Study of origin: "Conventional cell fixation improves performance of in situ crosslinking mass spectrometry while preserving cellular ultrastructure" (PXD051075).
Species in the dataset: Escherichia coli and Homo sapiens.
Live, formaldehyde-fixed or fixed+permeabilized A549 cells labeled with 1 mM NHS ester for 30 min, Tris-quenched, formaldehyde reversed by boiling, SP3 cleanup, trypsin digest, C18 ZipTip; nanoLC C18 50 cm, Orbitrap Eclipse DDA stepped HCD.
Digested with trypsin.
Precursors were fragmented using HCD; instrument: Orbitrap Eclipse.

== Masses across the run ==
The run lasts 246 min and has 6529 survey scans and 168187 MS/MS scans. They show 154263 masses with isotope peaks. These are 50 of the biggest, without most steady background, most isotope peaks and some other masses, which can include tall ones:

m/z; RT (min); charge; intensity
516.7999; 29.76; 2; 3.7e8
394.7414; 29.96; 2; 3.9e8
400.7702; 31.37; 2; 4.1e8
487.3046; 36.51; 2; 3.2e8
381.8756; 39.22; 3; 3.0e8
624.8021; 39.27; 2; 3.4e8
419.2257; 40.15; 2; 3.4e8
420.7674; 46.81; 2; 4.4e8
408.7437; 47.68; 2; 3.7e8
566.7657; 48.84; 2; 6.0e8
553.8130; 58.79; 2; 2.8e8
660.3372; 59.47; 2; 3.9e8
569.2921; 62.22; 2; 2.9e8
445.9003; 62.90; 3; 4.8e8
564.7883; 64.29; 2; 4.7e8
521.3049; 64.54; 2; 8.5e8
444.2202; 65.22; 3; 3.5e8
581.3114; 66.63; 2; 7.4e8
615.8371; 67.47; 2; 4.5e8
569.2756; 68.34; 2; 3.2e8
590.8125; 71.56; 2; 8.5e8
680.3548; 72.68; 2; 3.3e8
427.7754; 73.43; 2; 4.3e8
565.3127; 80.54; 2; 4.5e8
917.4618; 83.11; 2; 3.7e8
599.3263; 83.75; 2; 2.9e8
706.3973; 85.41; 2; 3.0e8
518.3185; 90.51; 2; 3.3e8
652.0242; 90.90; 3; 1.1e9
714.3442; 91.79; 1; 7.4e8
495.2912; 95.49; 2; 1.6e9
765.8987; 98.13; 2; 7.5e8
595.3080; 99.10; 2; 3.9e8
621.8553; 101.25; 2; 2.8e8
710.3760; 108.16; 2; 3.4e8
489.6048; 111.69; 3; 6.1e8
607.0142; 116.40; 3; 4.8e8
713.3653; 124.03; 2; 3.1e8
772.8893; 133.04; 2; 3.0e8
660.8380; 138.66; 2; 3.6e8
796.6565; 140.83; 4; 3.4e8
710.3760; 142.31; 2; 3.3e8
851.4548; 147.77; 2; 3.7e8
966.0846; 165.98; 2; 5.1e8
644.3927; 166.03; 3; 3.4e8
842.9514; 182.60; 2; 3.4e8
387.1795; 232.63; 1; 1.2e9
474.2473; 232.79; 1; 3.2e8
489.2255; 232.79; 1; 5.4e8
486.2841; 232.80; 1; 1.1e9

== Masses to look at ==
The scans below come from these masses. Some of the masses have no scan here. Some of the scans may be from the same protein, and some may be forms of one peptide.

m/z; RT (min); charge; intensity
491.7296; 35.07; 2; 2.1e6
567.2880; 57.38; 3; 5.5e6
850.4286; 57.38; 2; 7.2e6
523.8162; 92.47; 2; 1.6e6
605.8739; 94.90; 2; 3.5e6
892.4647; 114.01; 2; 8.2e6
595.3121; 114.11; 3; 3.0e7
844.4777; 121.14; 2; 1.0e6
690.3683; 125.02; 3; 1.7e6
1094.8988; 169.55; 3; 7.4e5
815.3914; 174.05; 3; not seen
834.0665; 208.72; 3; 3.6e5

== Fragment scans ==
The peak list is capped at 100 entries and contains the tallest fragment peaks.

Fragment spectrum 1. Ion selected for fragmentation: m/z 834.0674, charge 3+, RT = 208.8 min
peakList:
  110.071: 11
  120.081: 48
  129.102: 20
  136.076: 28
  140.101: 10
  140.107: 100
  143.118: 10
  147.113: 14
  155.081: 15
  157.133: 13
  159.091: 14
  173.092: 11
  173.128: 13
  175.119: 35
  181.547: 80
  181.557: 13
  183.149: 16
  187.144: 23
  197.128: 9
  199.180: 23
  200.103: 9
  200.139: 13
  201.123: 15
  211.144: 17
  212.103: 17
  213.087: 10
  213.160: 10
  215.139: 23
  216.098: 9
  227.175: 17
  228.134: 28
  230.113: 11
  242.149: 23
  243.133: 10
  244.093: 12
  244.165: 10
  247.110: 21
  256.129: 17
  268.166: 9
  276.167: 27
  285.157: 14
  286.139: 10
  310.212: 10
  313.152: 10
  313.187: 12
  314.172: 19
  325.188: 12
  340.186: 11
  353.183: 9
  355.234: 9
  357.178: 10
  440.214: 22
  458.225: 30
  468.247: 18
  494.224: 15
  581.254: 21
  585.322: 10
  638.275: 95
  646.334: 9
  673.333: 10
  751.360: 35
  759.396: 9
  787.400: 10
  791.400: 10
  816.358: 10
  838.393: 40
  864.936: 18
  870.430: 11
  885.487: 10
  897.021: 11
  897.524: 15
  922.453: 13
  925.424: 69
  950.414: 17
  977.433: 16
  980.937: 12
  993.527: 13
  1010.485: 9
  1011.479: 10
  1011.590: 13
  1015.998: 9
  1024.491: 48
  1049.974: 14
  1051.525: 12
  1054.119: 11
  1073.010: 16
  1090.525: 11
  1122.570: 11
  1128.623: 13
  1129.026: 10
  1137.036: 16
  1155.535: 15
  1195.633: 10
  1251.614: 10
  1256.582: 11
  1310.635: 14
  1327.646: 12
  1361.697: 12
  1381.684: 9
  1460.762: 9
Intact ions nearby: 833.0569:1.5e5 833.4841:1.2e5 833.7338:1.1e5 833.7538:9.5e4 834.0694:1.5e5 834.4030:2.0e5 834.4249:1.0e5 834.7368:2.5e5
Likeliest peptide: GSEK[Propionyl]PLEQTFATMVSSLGSGMMR [probable, 90%]
Source protein: Phosphatidylinositol-3-phosphatase SAC1 (SACM1L, Q9NTJ5)
Annotation:
- 120.08: immonium F
- 175.12: y1
- 340.19: int. PLE
- 440.21: b4-H2O
- 458.23: b4
- 468.25: int. PLEQ
- 494.22: y4
- 581.25: y5
- 638.28: y6
- 673.33: b12++
- 751.36: y7
- 838.39: y8
- 925.42: y9
- 1024.49: y10
- 1155.54: y11
- 1256.58: y12
- 1327.65: b12-H2O

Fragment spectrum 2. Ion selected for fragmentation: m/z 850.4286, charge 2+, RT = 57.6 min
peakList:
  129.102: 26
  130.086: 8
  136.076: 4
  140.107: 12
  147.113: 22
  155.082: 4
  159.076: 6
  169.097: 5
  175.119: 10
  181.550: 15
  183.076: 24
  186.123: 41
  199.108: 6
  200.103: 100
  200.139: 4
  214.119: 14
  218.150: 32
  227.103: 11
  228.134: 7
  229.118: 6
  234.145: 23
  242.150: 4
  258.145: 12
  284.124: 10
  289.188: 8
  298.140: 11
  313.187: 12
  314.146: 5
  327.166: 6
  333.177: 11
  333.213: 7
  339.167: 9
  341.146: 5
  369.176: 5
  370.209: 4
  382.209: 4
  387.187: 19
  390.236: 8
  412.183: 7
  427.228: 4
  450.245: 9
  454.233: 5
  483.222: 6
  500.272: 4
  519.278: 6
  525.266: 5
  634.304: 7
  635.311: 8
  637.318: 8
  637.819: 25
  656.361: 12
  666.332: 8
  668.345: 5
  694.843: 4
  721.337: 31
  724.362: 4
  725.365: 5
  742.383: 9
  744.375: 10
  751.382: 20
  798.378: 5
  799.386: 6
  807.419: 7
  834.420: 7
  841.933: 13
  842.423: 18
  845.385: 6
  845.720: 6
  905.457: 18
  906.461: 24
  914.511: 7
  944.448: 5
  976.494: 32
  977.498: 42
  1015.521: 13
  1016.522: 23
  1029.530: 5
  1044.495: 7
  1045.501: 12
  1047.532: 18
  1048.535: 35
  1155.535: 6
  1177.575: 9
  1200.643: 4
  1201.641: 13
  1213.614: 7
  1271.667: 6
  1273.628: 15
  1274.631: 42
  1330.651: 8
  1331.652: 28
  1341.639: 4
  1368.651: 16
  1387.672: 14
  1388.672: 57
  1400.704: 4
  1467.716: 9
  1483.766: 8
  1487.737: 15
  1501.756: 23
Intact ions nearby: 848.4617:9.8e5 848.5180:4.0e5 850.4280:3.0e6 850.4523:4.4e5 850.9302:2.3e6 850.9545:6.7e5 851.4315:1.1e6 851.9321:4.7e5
Likeliest peptide: AQLGGPEAAK[Propionyl]SDETAAK [probable, 90%]
Source protein: Heat shock protein beta-1 (HSPB1, P04792)
Annotation:
- 129.10: y1-H2O
- 130.09: y1-NH3
- 147.11: y1
- 183.08: b2-NH3
- 200.10: b2
- 200.14: y2-H2O
- 218.15: y2
- 228.13: int. LGG
- 284.12: int. GPE
- 289.19: y3
- 298.14: int. PEA
- 313.19: b3
- 341.15: int. GGPE
- 369.18: int. PEAA
- 370.21: b4
- 387.19: int. K[Propionyl]SD
- 390.24: y4
- 427.23: b5
- 519.28: y5
- 525.27: b11-NH3++
- 634.30: y6
- 635.31: b7-H2O
- 637.32: y12++
- 721.34: y7
- 724.36: b8
- 905.46: y8
- 976.49: y9
- 1029.53: y10-H2O
- 1047.53: y10
- 1048.54: b11-H2O
- 1273.63: y12
- 1330.65: y13
- 1387.67: y14

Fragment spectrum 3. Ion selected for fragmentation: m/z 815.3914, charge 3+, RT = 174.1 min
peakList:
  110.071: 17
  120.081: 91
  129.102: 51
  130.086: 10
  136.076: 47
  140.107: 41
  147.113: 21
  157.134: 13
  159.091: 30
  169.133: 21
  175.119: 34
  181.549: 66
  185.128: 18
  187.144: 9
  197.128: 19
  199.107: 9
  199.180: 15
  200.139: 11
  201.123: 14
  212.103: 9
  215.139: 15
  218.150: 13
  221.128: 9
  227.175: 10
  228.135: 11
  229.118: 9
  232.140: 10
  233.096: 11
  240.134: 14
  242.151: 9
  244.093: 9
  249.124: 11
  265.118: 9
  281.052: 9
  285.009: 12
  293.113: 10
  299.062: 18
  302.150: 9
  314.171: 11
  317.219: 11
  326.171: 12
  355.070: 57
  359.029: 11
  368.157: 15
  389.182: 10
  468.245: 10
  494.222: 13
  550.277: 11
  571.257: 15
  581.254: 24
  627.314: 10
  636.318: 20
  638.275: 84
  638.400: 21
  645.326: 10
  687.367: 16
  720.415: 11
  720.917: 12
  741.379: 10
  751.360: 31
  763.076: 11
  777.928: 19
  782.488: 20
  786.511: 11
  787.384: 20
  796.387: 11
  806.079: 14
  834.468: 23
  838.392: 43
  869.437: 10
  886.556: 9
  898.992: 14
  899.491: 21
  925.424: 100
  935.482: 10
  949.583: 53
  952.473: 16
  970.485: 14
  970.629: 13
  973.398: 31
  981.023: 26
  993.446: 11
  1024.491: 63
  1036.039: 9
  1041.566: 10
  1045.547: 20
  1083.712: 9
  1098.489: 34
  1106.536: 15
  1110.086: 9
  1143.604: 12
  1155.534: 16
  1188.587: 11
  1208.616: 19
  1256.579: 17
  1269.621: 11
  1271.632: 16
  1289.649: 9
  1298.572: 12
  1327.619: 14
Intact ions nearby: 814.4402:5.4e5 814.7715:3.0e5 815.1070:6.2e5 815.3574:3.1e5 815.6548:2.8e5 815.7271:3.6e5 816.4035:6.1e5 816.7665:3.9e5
Against scan 1, this peptide measures about 56.03 Da lighter. Recurring here: that scan's y5, y6, y7, y8, y9, y10, y11 and y12. Moved by the same mass, divided by the ion's charge: that scan's b12++ to 645.33.
Likeliest peptide: GSEKPLEQTFATMVSSLGSGMMR [confident, 99%]
Source protein: Phosphatidylinositol-3-phosphatase SAC1 (SACM1L, Q9NTJ5)
Annotation:
- 120.08: immonium F
- 175.12: y1
- 468.25: int. PLEQ
- 494.22: y4
- 550.28: b10-H2O++
- 581.25: y5
- 636.32: b12-H2O++
- 638.28: y6
- 645.33: b12++
- 741.38: b7
- 751.36: y7
- 796.39: y22+++
- 838.39: y8
- 869.44: b8
- 925.42: y9
- 952.47: b9-H2O
- 970.49: b9
- 1024.49: y10
- 1155.53: y11
- 1188.59: b11
- 1256.58: y12
- 1271.63: b12-H2O
- 1289.65: b12
- 1327.62: y13

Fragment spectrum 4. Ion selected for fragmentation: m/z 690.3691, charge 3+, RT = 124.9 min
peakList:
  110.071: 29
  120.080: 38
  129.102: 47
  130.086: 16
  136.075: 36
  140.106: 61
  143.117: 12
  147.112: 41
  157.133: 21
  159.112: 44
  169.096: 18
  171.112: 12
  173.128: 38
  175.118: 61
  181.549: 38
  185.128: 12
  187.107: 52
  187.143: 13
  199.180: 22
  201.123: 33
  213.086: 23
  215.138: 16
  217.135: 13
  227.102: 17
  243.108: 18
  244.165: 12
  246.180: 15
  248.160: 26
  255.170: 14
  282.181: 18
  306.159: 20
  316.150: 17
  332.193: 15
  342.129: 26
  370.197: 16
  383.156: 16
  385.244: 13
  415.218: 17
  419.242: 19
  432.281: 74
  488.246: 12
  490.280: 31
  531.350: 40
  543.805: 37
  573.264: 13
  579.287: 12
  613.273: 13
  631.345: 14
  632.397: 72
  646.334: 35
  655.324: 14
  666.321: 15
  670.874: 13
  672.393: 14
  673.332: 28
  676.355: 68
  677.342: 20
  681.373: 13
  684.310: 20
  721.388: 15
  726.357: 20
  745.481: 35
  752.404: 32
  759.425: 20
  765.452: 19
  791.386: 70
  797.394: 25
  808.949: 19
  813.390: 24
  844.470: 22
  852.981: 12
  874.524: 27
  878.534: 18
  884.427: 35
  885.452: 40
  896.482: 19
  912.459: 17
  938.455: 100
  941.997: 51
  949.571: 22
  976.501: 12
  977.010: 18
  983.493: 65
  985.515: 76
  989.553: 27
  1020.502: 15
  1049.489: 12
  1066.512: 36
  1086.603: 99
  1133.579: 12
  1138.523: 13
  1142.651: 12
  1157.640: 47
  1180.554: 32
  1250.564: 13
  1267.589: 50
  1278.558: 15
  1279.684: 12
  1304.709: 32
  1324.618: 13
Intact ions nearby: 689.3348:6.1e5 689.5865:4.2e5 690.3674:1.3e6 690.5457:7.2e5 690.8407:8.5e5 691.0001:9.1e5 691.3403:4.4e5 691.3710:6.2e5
Likeliest peptide: VSLDVNHFAPDELTVK[Propionyl]TK [probable, 90%]
Source protein: Heat shock protein beta-1 (HSPB1, P04792)
Annotation:
- 110.07: immonium H
- 120.08: immonium F
- 129.10: y1-H2O
- 130.09: y1-NH3
- 147.11: y1
- 159.11: a2
- 169.10: b2-H2O
- 187.11: b2
- 248.16: y2
- 282.18: b3-H2O
- 316.15: int. SLD
- 342.13: int. PDE
- 385.24: int. TVK[Propionyl]
- 415.22: b4
- 432.28: y3
- 531.35: y4
- 543.81: y9++
- 632.40: y5
- 721.39: y12++
- 745.48: y6
- 874.52: y7
- 885.45: y15++
- 912.46: b8
- 942.00: y16++
- 976.50: y17-H2O++
- 977.01: y17-H2O++ iso1
- 983.49: b9
- 985.52: y17++
- 989.55: y8
- 1086.60: y9
- 1157.64: y10
- 1304.71: y11
- 1324.62: b12

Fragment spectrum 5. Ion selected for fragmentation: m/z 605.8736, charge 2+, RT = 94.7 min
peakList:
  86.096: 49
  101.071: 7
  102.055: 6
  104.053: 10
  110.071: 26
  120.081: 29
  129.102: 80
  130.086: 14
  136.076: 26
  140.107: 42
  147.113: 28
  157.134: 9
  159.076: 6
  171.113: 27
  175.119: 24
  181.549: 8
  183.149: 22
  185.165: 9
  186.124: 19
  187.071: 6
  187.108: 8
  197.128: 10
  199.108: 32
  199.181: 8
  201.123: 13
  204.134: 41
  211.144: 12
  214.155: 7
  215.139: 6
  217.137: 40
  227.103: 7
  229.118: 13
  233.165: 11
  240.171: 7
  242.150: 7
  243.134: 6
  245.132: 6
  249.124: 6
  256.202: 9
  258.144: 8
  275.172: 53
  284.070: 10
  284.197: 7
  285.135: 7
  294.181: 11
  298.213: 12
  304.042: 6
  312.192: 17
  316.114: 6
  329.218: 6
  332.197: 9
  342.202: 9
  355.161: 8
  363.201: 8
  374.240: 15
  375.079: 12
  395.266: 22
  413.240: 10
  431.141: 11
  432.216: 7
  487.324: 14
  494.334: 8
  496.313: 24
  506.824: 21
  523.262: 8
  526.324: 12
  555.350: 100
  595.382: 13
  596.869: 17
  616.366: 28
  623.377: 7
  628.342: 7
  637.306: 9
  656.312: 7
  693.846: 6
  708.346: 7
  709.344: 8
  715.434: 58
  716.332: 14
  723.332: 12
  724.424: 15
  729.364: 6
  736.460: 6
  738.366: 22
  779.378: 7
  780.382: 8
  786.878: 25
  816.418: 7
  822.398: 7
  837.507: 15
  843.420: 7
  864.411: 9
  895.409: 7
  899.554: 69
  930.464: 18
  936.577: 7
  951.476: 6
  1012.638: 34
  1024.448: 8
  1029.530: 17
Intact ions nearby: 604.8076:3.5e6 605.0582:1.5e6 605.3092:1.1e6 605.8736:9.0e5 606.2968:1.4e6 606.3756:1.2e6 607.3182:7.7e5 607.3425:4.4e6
Likeliest peptide: TPIK[Propionyl]VELVAGK [probable, 90%]
Source protein: CDGSH iron-sulfur domain-containing protein 3, mitochondrial (CISD3, P0C7P0)
Annotation:
- 86.10: immonium L/I
- 102.06: immonium E
- 129.10: y1-H2O
- 130.09: y1-NH3
- 147.11: y1
- 171.11: a2
- 183.15: int. PI-CO
- 186.12: y2-H2O
- 187.11: y2-NH3
- 199.11: b2
- 201.12: int. VE-CO
- 204.13: y2
- 211.14: int. PI
- 215.14: int. EL-CO
- 229.12: int. VE
- 243.13: int. EL
- 258.14: y3-NH3
- 275.17: y3
- 284.20: a3
- 294.18: b3-H2O
- 298.21: int. IK[Propionyl]
- 312.19: b3
- 342.20: int. VEL
- 374.24: y4
- 395.27: int. PIK[Propionyl]
- 413.24: int. K[Propionyl]VE
- 487.32: y5
- 494.33: int. PIK[Propionyl]V
- 496.31: b4
- 506.82: y9++
- 526.32: int. IK[Propionyl]VE
- 555.35: y10++
- 595.38: b5
- 596.87: precursor-H2O++
- 616.37: y6
- 623.38: int. PIK[Propionyl]VE
- 715.43: y7
- 724.42: b6
- 736.46: int. PIK[Propionyl]VEL
- 837.51: b7
- 899.55: y8
- 936.58: b8
- 1012.64: y9

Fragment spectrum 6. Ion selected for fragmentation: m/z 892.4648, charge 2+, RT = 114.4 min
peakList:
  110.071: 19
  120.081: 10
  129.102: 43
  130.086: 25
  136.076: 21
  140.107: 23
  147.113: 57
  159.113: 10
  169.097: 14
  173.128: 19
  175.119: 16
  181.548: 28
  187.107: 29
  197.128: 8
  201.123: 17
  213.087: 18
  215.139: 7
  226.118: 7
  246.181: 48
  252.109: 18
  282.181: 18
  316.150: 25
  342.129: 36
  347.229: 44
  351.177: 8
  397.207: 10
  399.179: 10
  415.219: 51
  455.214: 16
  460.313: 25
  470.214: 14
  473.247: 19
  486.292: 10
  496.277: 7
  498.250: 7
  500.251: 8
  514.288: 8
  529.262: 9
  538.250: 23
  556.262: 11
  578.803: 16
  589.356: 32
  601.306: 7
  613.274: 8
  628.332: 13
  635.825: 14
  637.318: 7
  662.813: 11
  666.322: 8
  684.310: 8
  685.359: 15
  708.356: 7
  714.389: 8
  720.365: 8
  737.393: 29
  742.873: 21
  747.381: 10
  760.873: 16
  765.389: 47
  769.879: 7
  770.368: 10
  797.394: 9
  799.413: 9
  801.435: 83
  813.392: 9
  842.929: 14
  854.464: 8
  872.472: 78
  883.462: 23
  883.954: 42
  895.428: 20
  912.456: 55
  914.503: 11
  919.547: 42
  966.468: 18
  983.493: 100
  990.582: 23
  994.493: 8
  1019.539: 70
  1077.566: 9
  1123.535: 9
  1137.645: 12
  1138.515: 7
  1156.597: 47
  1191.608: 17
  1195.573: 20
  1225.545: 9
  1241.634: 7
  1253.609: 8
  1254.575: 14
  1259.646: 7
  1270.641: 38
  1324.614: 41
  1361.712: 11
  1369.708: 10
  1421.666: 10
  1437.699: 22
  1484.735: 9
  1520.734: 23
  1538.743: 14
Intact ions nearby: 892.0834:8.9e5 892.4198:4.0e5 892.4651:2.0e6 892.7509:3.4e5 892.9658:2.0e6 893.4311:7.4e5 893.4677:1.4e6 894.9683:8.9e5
Relative to scan 4, the neutral mass is about 285.17 Da lighter. Recurring here: that scan's b2, b4, b8, b9, b12 and y1. Shifted by that mass: that scan's y4 to 246.18 (y2 here), y5 to 347.23 (y3 here), y6 to 460.31 (y4 here), y7 to 589.36 (y5 here), y9 to 801.44 (y7 here).
Likeliest peptide: VSLDVNHFAPDELTVK [confident, 99%]
Source protein: Heat shock protein beta-1 (HSPB1, P04792)
Annotation:
- 110.07: immonium H
- 120.08: immonium F
- 129.10: y1-H2O
- 130.09: y1-NH3
- 147.11: y1
- 159.11: a2
- 169.10: b2-H2O
- 173.13: int. SL-CO
- 187.11: b2
- 197.13: int. LT-H2O
- 201.12: int. SL
- 213.09: int. PD
- 215.14: int. LT
- 246.18: y2
- 252.11: int. NH
- 282.18: b3-H2O
- 316.15: int. SLD
- 342.13: int. PDE
- 347.23: y3
- 351.18: int. VNH
- 397.21: b4-H2O
- 399.18: int. NHF
- 415.22: b4
- 455.21: int. PDEL
- 460.31: y4
- 470.21: int. NHFA
- 486.29: a5
- 496.28: b5-H2O
- 514.29: b5
- 556.26: int. PDELT
- 578.80: y10++
- 589.36: y5
- 628.33: b6
- 635.83: y11++
- 662.81: b12++
- 685.36: y12++
- 737.39: a7
- 742.87: y13++
- 747.38: b7-H2O
- 760.87: b14-H2O++
- 765.39: b7
- 769.88: b14++
- 799.41: y14++
- 801.44: y7
- 842.93: y15++
- 854.46: y8-H2O
- 872.47: y8
- 883.46: precursor-H2O++
- 883.95: precursor-NH3++
- 895.43: b8-NH3
- 912.46: b8
- 966.47: b9-NH3
- 983.49: b9
- 1019.54: y9
- 1156.60: y10
- 1195.57: b11
- 1253.61: y11-NH3
- 1270.64: y11
- 1324.61: b12
- 1369.71: y12
- 1437.70: b13
- 1484.74: y13
- 1520.73: b14-H2O
- 1538.74: b14

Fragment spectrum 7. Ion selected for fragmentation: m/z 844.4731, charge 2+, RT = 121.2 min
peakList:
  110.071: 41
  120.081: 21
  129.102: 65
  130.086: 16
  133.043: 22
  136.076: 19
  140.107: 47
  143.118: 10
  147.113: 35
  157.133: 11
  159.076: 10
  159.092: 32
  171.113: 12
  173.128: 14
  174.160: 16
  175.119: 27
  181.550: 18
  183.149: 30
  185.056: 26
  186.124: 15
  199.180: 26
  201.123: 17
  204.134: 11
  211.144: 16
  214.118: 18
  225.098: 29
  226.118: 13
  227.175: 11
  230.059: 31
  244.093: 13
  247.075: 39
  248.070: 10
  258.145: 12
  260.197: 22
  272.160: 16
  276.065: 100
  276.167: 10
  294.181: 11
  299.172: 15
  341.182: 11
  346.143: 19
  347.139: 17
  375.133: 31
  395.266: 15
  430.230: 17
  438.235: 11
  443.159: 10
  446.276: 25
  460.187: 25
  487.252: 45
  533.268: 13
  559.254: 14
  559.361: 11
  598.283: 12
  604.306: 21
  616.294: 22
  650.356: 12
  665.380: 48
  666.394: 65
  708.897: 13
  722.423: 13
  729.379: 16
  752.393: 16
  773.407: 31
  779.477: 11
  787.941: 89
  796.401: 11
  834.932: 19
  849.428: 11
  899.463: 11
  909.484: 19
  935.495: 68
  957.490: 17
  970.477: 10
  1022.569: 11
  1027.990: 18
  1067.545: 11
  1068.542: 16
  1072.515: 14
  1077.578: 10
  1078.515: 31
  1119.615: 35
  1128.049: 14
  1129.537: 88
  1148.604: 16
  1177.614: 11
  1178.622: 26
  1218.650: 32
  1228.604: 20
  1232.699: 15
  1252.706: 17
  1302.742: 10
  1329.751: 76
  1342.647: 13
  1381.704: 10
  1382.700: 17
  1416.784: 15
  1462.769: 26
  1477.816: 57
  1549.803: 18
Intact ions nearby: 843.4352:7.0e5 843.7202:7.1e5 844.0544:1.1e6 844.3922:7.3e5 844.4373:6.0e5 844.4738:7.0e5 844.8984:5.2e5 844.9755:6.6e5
Likeliest peptide: TGLSPLK[Propionyl]FK[Propionyl]AQETR [probable, 90%]
Source protein: CDGSH iron-sulfur domain-containing protein 3, mitochondrial (CISD3, P0C7P0)
Annotation:
- 120.08: immonium F
- 159.08: b2
- 175.12: y1
- 272.16: b3
- 276.17: y2
- 341.18: b4-H2O
- 438.24: b5-H2O
- 533.27: y4
- 604.31: y5
- 665.38: y10++
- 708.90: y11++
- 935.50: y7
- 1119.62: y8
- 1232.70: y9
- 1329.75: y10
- 1416.78: y11

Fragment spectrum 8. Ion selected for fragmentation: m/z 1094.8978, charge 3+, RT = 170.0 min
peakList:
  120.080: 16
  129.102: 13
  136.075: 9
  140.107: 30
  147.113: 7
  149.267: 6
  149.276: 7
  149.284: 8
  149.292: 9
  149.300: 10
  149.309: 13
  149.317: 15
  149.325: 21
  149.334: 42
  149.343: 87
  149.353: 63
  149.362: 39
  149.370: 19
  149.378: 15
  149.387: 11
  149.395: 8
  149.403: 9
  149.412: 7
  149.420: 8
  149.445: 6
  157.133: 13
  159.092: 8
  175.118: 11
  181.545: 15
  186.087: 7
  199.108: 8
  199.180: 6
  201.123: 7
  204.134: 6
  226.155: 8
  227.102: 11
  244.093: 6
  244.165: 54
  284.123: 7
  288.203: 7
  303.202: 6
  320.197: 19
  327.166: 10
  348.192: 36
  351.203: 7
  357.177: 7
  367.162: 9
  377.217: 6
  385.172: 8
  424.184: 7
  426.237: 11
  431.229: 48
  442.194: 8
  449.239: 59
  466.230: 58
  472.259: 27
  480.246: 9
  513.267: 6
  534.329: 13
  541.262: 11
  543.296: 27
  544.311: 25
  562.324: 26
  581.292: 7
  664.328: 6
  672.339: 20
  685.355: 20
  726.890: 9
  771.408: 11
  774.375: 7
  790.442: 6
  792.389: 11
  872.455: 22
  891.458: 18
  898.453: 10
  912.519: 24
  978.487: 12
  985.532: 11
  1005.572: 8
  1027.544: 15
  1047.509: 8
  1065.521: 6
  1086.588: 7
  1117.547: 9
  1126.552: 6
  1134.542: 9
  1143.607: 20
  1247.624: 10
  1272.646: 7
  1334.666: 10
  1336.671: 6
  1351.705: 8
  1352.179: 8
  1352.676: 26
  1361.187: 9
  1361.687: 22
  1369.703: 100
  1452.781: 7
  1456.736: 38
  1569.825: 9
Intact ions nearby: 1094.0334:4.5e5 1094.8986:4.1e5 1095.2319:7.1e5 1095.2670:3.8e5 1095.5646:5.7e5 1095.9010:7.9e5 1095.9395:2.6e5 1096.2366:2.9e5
Likeliest peptide: K[Propionyl]YTLPPGVDPTQVSSSLSPEGTLTVEAPMPK [probable, 90%]
Source protein: Heat shock protein beta-1 (HSPB1, P04792)
Annotation:
- 129.10: y1-H2O
- 136.08: immonium Y
- 147.11: y1
- 157.13: a1
- 199.11: int. PT
- 201.12: int. SL
- 226.16: y2-H2O
- 227.10: int. PE
- 244.17: y2
- 284.12: int. PEG
- 320.20: a2
- 327.17: int. PTQ
- 348.19: b2
- 351.20: int. PPGV
- 385.17: int. PEGT
- 426.24: int. PTQV
- 431.23: b3-H2O
- 442.19: int. DPTQ
- 449.24: b3
- 466.23: int. PPGVD
- 472.26: y4
- 513.27: int. PTQVS
- 534.33: a4
- 543.30: y5
- 544.31: b4-H2O
- 562.32: b4
- 672.34: y6
- 685.36: y13++
- 726.89: b13++
- 771.41: y7
- 872.46: y8
- 912.52: b8
- 985.53: y9
- 1027.54: b9
- 1086.59: y10
- 1143.61: y11
- 1272.65: y12
- 1336.67: b12-NH3
- 1351.71: y13-H2O
- 1352.18: y27-H2O++
- 1352.68: y13-NH3
- 1361.19: y27++
- 1361.69: b26-H2O++
- 1369.70: y13
- 1452.78: b13
- 1456.74: y14
- 1569.83: y15

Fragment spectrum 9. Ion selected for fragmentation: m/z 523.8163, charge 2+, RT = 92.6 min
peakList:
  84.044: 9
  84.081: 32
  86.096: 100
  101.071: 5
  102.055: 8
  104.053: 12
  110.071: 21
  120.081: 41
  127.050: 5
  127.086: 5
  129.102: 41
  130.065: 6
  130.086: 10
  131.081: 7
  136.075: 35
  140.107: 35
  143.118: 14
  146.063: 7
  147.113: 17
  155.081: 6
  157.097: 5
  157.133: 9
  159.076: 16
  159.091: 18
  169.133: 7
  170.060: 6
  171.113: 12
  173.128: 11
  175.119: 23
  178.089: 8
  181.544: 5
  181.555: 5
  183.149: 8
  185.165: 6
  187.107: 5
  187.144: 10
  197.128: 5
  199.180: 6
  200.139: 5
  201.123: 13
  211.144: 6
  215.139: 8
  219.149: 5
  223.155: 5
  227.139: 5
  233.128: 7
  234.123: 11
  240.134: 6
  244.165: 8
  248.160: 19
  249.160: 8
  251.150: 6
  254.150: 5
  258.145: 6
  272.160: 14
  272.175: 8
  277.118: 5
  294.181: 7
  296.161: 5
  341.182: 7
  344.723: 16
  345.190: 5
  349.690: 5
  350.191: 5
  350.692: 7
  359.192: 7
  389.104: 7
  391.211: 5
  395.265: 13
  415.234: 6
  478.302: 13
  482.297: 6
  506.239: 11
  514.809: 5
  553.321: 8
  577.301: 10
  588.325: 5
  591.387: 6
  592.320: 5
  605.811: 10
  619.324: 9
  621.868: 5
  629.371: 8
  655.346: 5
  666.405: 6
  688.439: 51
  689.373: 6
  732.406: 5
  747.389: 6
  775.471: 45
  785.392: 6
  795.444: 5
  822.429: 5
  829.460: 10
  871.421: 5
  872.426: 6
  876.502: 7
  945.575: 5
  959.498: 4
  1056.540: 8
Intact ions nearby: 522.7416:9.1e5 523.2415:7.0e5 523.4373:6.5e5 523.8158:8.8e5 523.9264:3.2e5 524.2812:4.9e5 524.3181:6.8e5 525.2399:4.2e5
Compared with scan 7, the neutral mass is about 641.31 Da lighter. Shared peaks include scan 7's b2 and b3. Shifted by that mass, divided by the ion's charge: that scan's y7 to 294.18 (y2 here), y8 to 478.30 (y3 here), y9 to 591.39 (y4 here), y10 to 688.44 (y5 here), y10++ to 344.72 (y5++ here).
Likeliest peptide: TGLSPLK[Propionyl]FK [probable, 90%]
Source protein: CDGSH iron-sulfur domain-containing protein 3, mitochondrial (CISD3, P0C7P0)
Annotation:
- 84.08: immonium K-NH3
- 86.10: immonium L/I
- 120.08: immonium F
- 129.10: y1-H2O
- 130.09: y1-NH3
- 131.08: a2
- 147.11: y1
- 159.08: b2
- 240.13: int. GLS-H2O
- 244.17: a3
- 254.15: b3-H2O
- 258.15: int. GLS
- 272.16: b3
- 294.18: y2
- 341.18: b4-H2O
- 344.72: y5++
- 359.19: b4
- 395.27: int. PLK[Propionyl]
- 478.30: y3
- 482.30: int. SPLK[Propionyl]
- 514.81: precursor-H2O++
- 591.39: y4
- 688.44: y5
- 775.47: y6
- 945.58: y8

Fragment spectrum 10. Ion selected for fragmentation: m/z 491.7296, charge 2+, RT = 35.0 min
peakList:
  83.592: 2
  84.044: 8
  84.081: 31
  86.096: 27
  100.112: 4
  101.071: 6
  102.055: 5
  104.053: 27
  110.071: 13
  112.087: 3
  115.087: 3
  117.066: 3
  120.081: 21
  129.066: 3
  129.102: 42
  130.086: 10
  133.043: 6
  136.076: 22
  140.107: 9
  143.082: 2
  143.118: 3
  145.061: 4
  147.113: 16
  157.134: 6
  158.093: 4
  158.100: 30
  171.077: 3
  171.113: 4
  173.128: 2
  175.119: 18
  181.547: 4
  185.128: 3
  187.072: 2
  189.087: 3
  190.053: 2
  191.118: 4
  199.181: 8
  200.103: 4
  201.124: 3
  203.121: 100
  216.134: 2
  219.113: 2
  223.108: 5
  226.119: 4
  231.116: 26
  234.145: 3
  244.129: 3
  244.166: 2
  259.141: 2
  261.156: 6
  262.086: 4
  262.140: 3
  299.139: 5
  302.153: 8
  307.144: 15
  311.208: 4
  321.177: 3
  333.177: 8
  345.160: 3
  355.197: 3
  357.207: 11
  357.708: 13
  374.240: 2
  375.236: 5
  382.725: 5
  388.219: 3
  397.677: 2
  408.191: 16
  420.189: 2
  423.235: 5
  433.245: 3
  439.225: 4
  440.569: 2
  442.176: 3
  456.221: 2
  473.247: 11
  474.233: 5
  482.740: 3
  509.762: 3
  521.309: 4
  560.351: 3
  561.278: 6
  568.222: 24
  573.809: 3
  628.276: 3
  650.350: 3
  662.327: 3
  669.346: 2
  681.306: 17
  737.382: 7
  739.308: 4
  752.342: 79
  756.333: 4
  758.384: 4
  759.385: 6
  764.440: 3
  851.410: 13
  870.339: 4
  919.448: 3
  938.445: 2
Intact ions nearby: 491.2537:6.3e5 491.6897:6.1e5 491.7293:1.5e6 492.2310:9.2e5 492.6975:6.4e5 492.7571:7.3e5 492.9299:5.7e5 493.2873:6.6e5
Likeliest peptide: MVALC[Carbamidomethyl]TC[Carbamidomethyl]K [confident, 99%]
Source protein: CDGSH iron-sulfur domain-containing protein 3, mitochondrial (CISD3, P0C7P0)
Annotation:
- 84.08: immonium K-NH3
- 86.10: immonium L/I
- 104.05: immonium M
- 129.10: y1-H2O
- 130.09: y1-NH3
- 133.04: immonium C(cam)
- 143.12: int. VA-CO
- 147.11: y1
- 157.13: int. AL-CO
- 171.11: int. VA
- 185.13: int. AL
- 203.12: a2
- 231.12: b2
- 262.09: int. C[Carbamidomethyl]T
- 302.15: b3
- 307.14: y2
- 345.16: int. ALC[Carbamidomethyl]
- 408.19: y3
- 568.22: y4
- 681.31: y5
- 752.34: y6
- 851.41: y7
Probably co-isolated: SGTSEFLNK/2 at m/z 491.75, with b2 145.06, y2 261.16, y3 374.24, y4 521.31, y5 650.35, y6 737.38

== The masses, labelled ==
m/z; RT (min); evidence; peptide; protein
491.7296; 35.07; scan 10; MVALC[Carbamidomethyl]TC[Carbamidomethyl]K; CISD3
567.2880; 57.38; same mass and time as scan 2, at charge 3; AQLGGPEAAK[Propionyl]SDETAAK; HSPB1
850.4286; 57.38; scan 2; AQLGGPEAAK[Propionyl]SDETAAK; HSPB1
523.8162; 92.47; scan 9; TGLSPLK[Propionyl]FK; CISD3
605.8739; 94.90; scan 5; TPIK[Propionyl]VELVAGK; CISD3
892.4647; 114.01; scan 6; VSLDVNHFAPDELTVK; HSPB1
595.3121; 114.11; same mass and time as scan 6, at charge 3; VSLDVNHFAPDELTVK; HSPB1
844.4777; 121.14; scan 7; TGLSPLK[Propionyl]FK[Propionyl]AQETR; CISD3
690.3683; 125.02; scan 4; VSLDVNHFAPDELTVK[Propionyl]TK; HSPB1
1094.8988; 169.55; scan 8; K[Propionyl]YTLPPGVDPTQVSSSLSPEGTLTVEAPMPK; HSPB1
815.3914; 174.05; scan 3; GSEKPLEQTFATMVSSLGSGMMR; SACM1L
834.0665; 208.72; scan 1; GSEK[Propionyl]PLEQTFATMVSSLGSGMMR; SACM1L

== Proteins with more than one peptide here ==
- Scans 2, 4, 6 and 8: 4 peptides of Heat shock protein beta-1 (HSPB1, P04792). These scans cover residues 97-114, 141-171 and 189-205 of its 205 residues.
- Scans 5, 7, 9 and 10: 4 peptides of CDGSH iron-sulfur domain-containing protein 3, mitochondrial (CISD3, P0C7P0). These scans cover residues 45-55 and 80-101 of its 127 residues.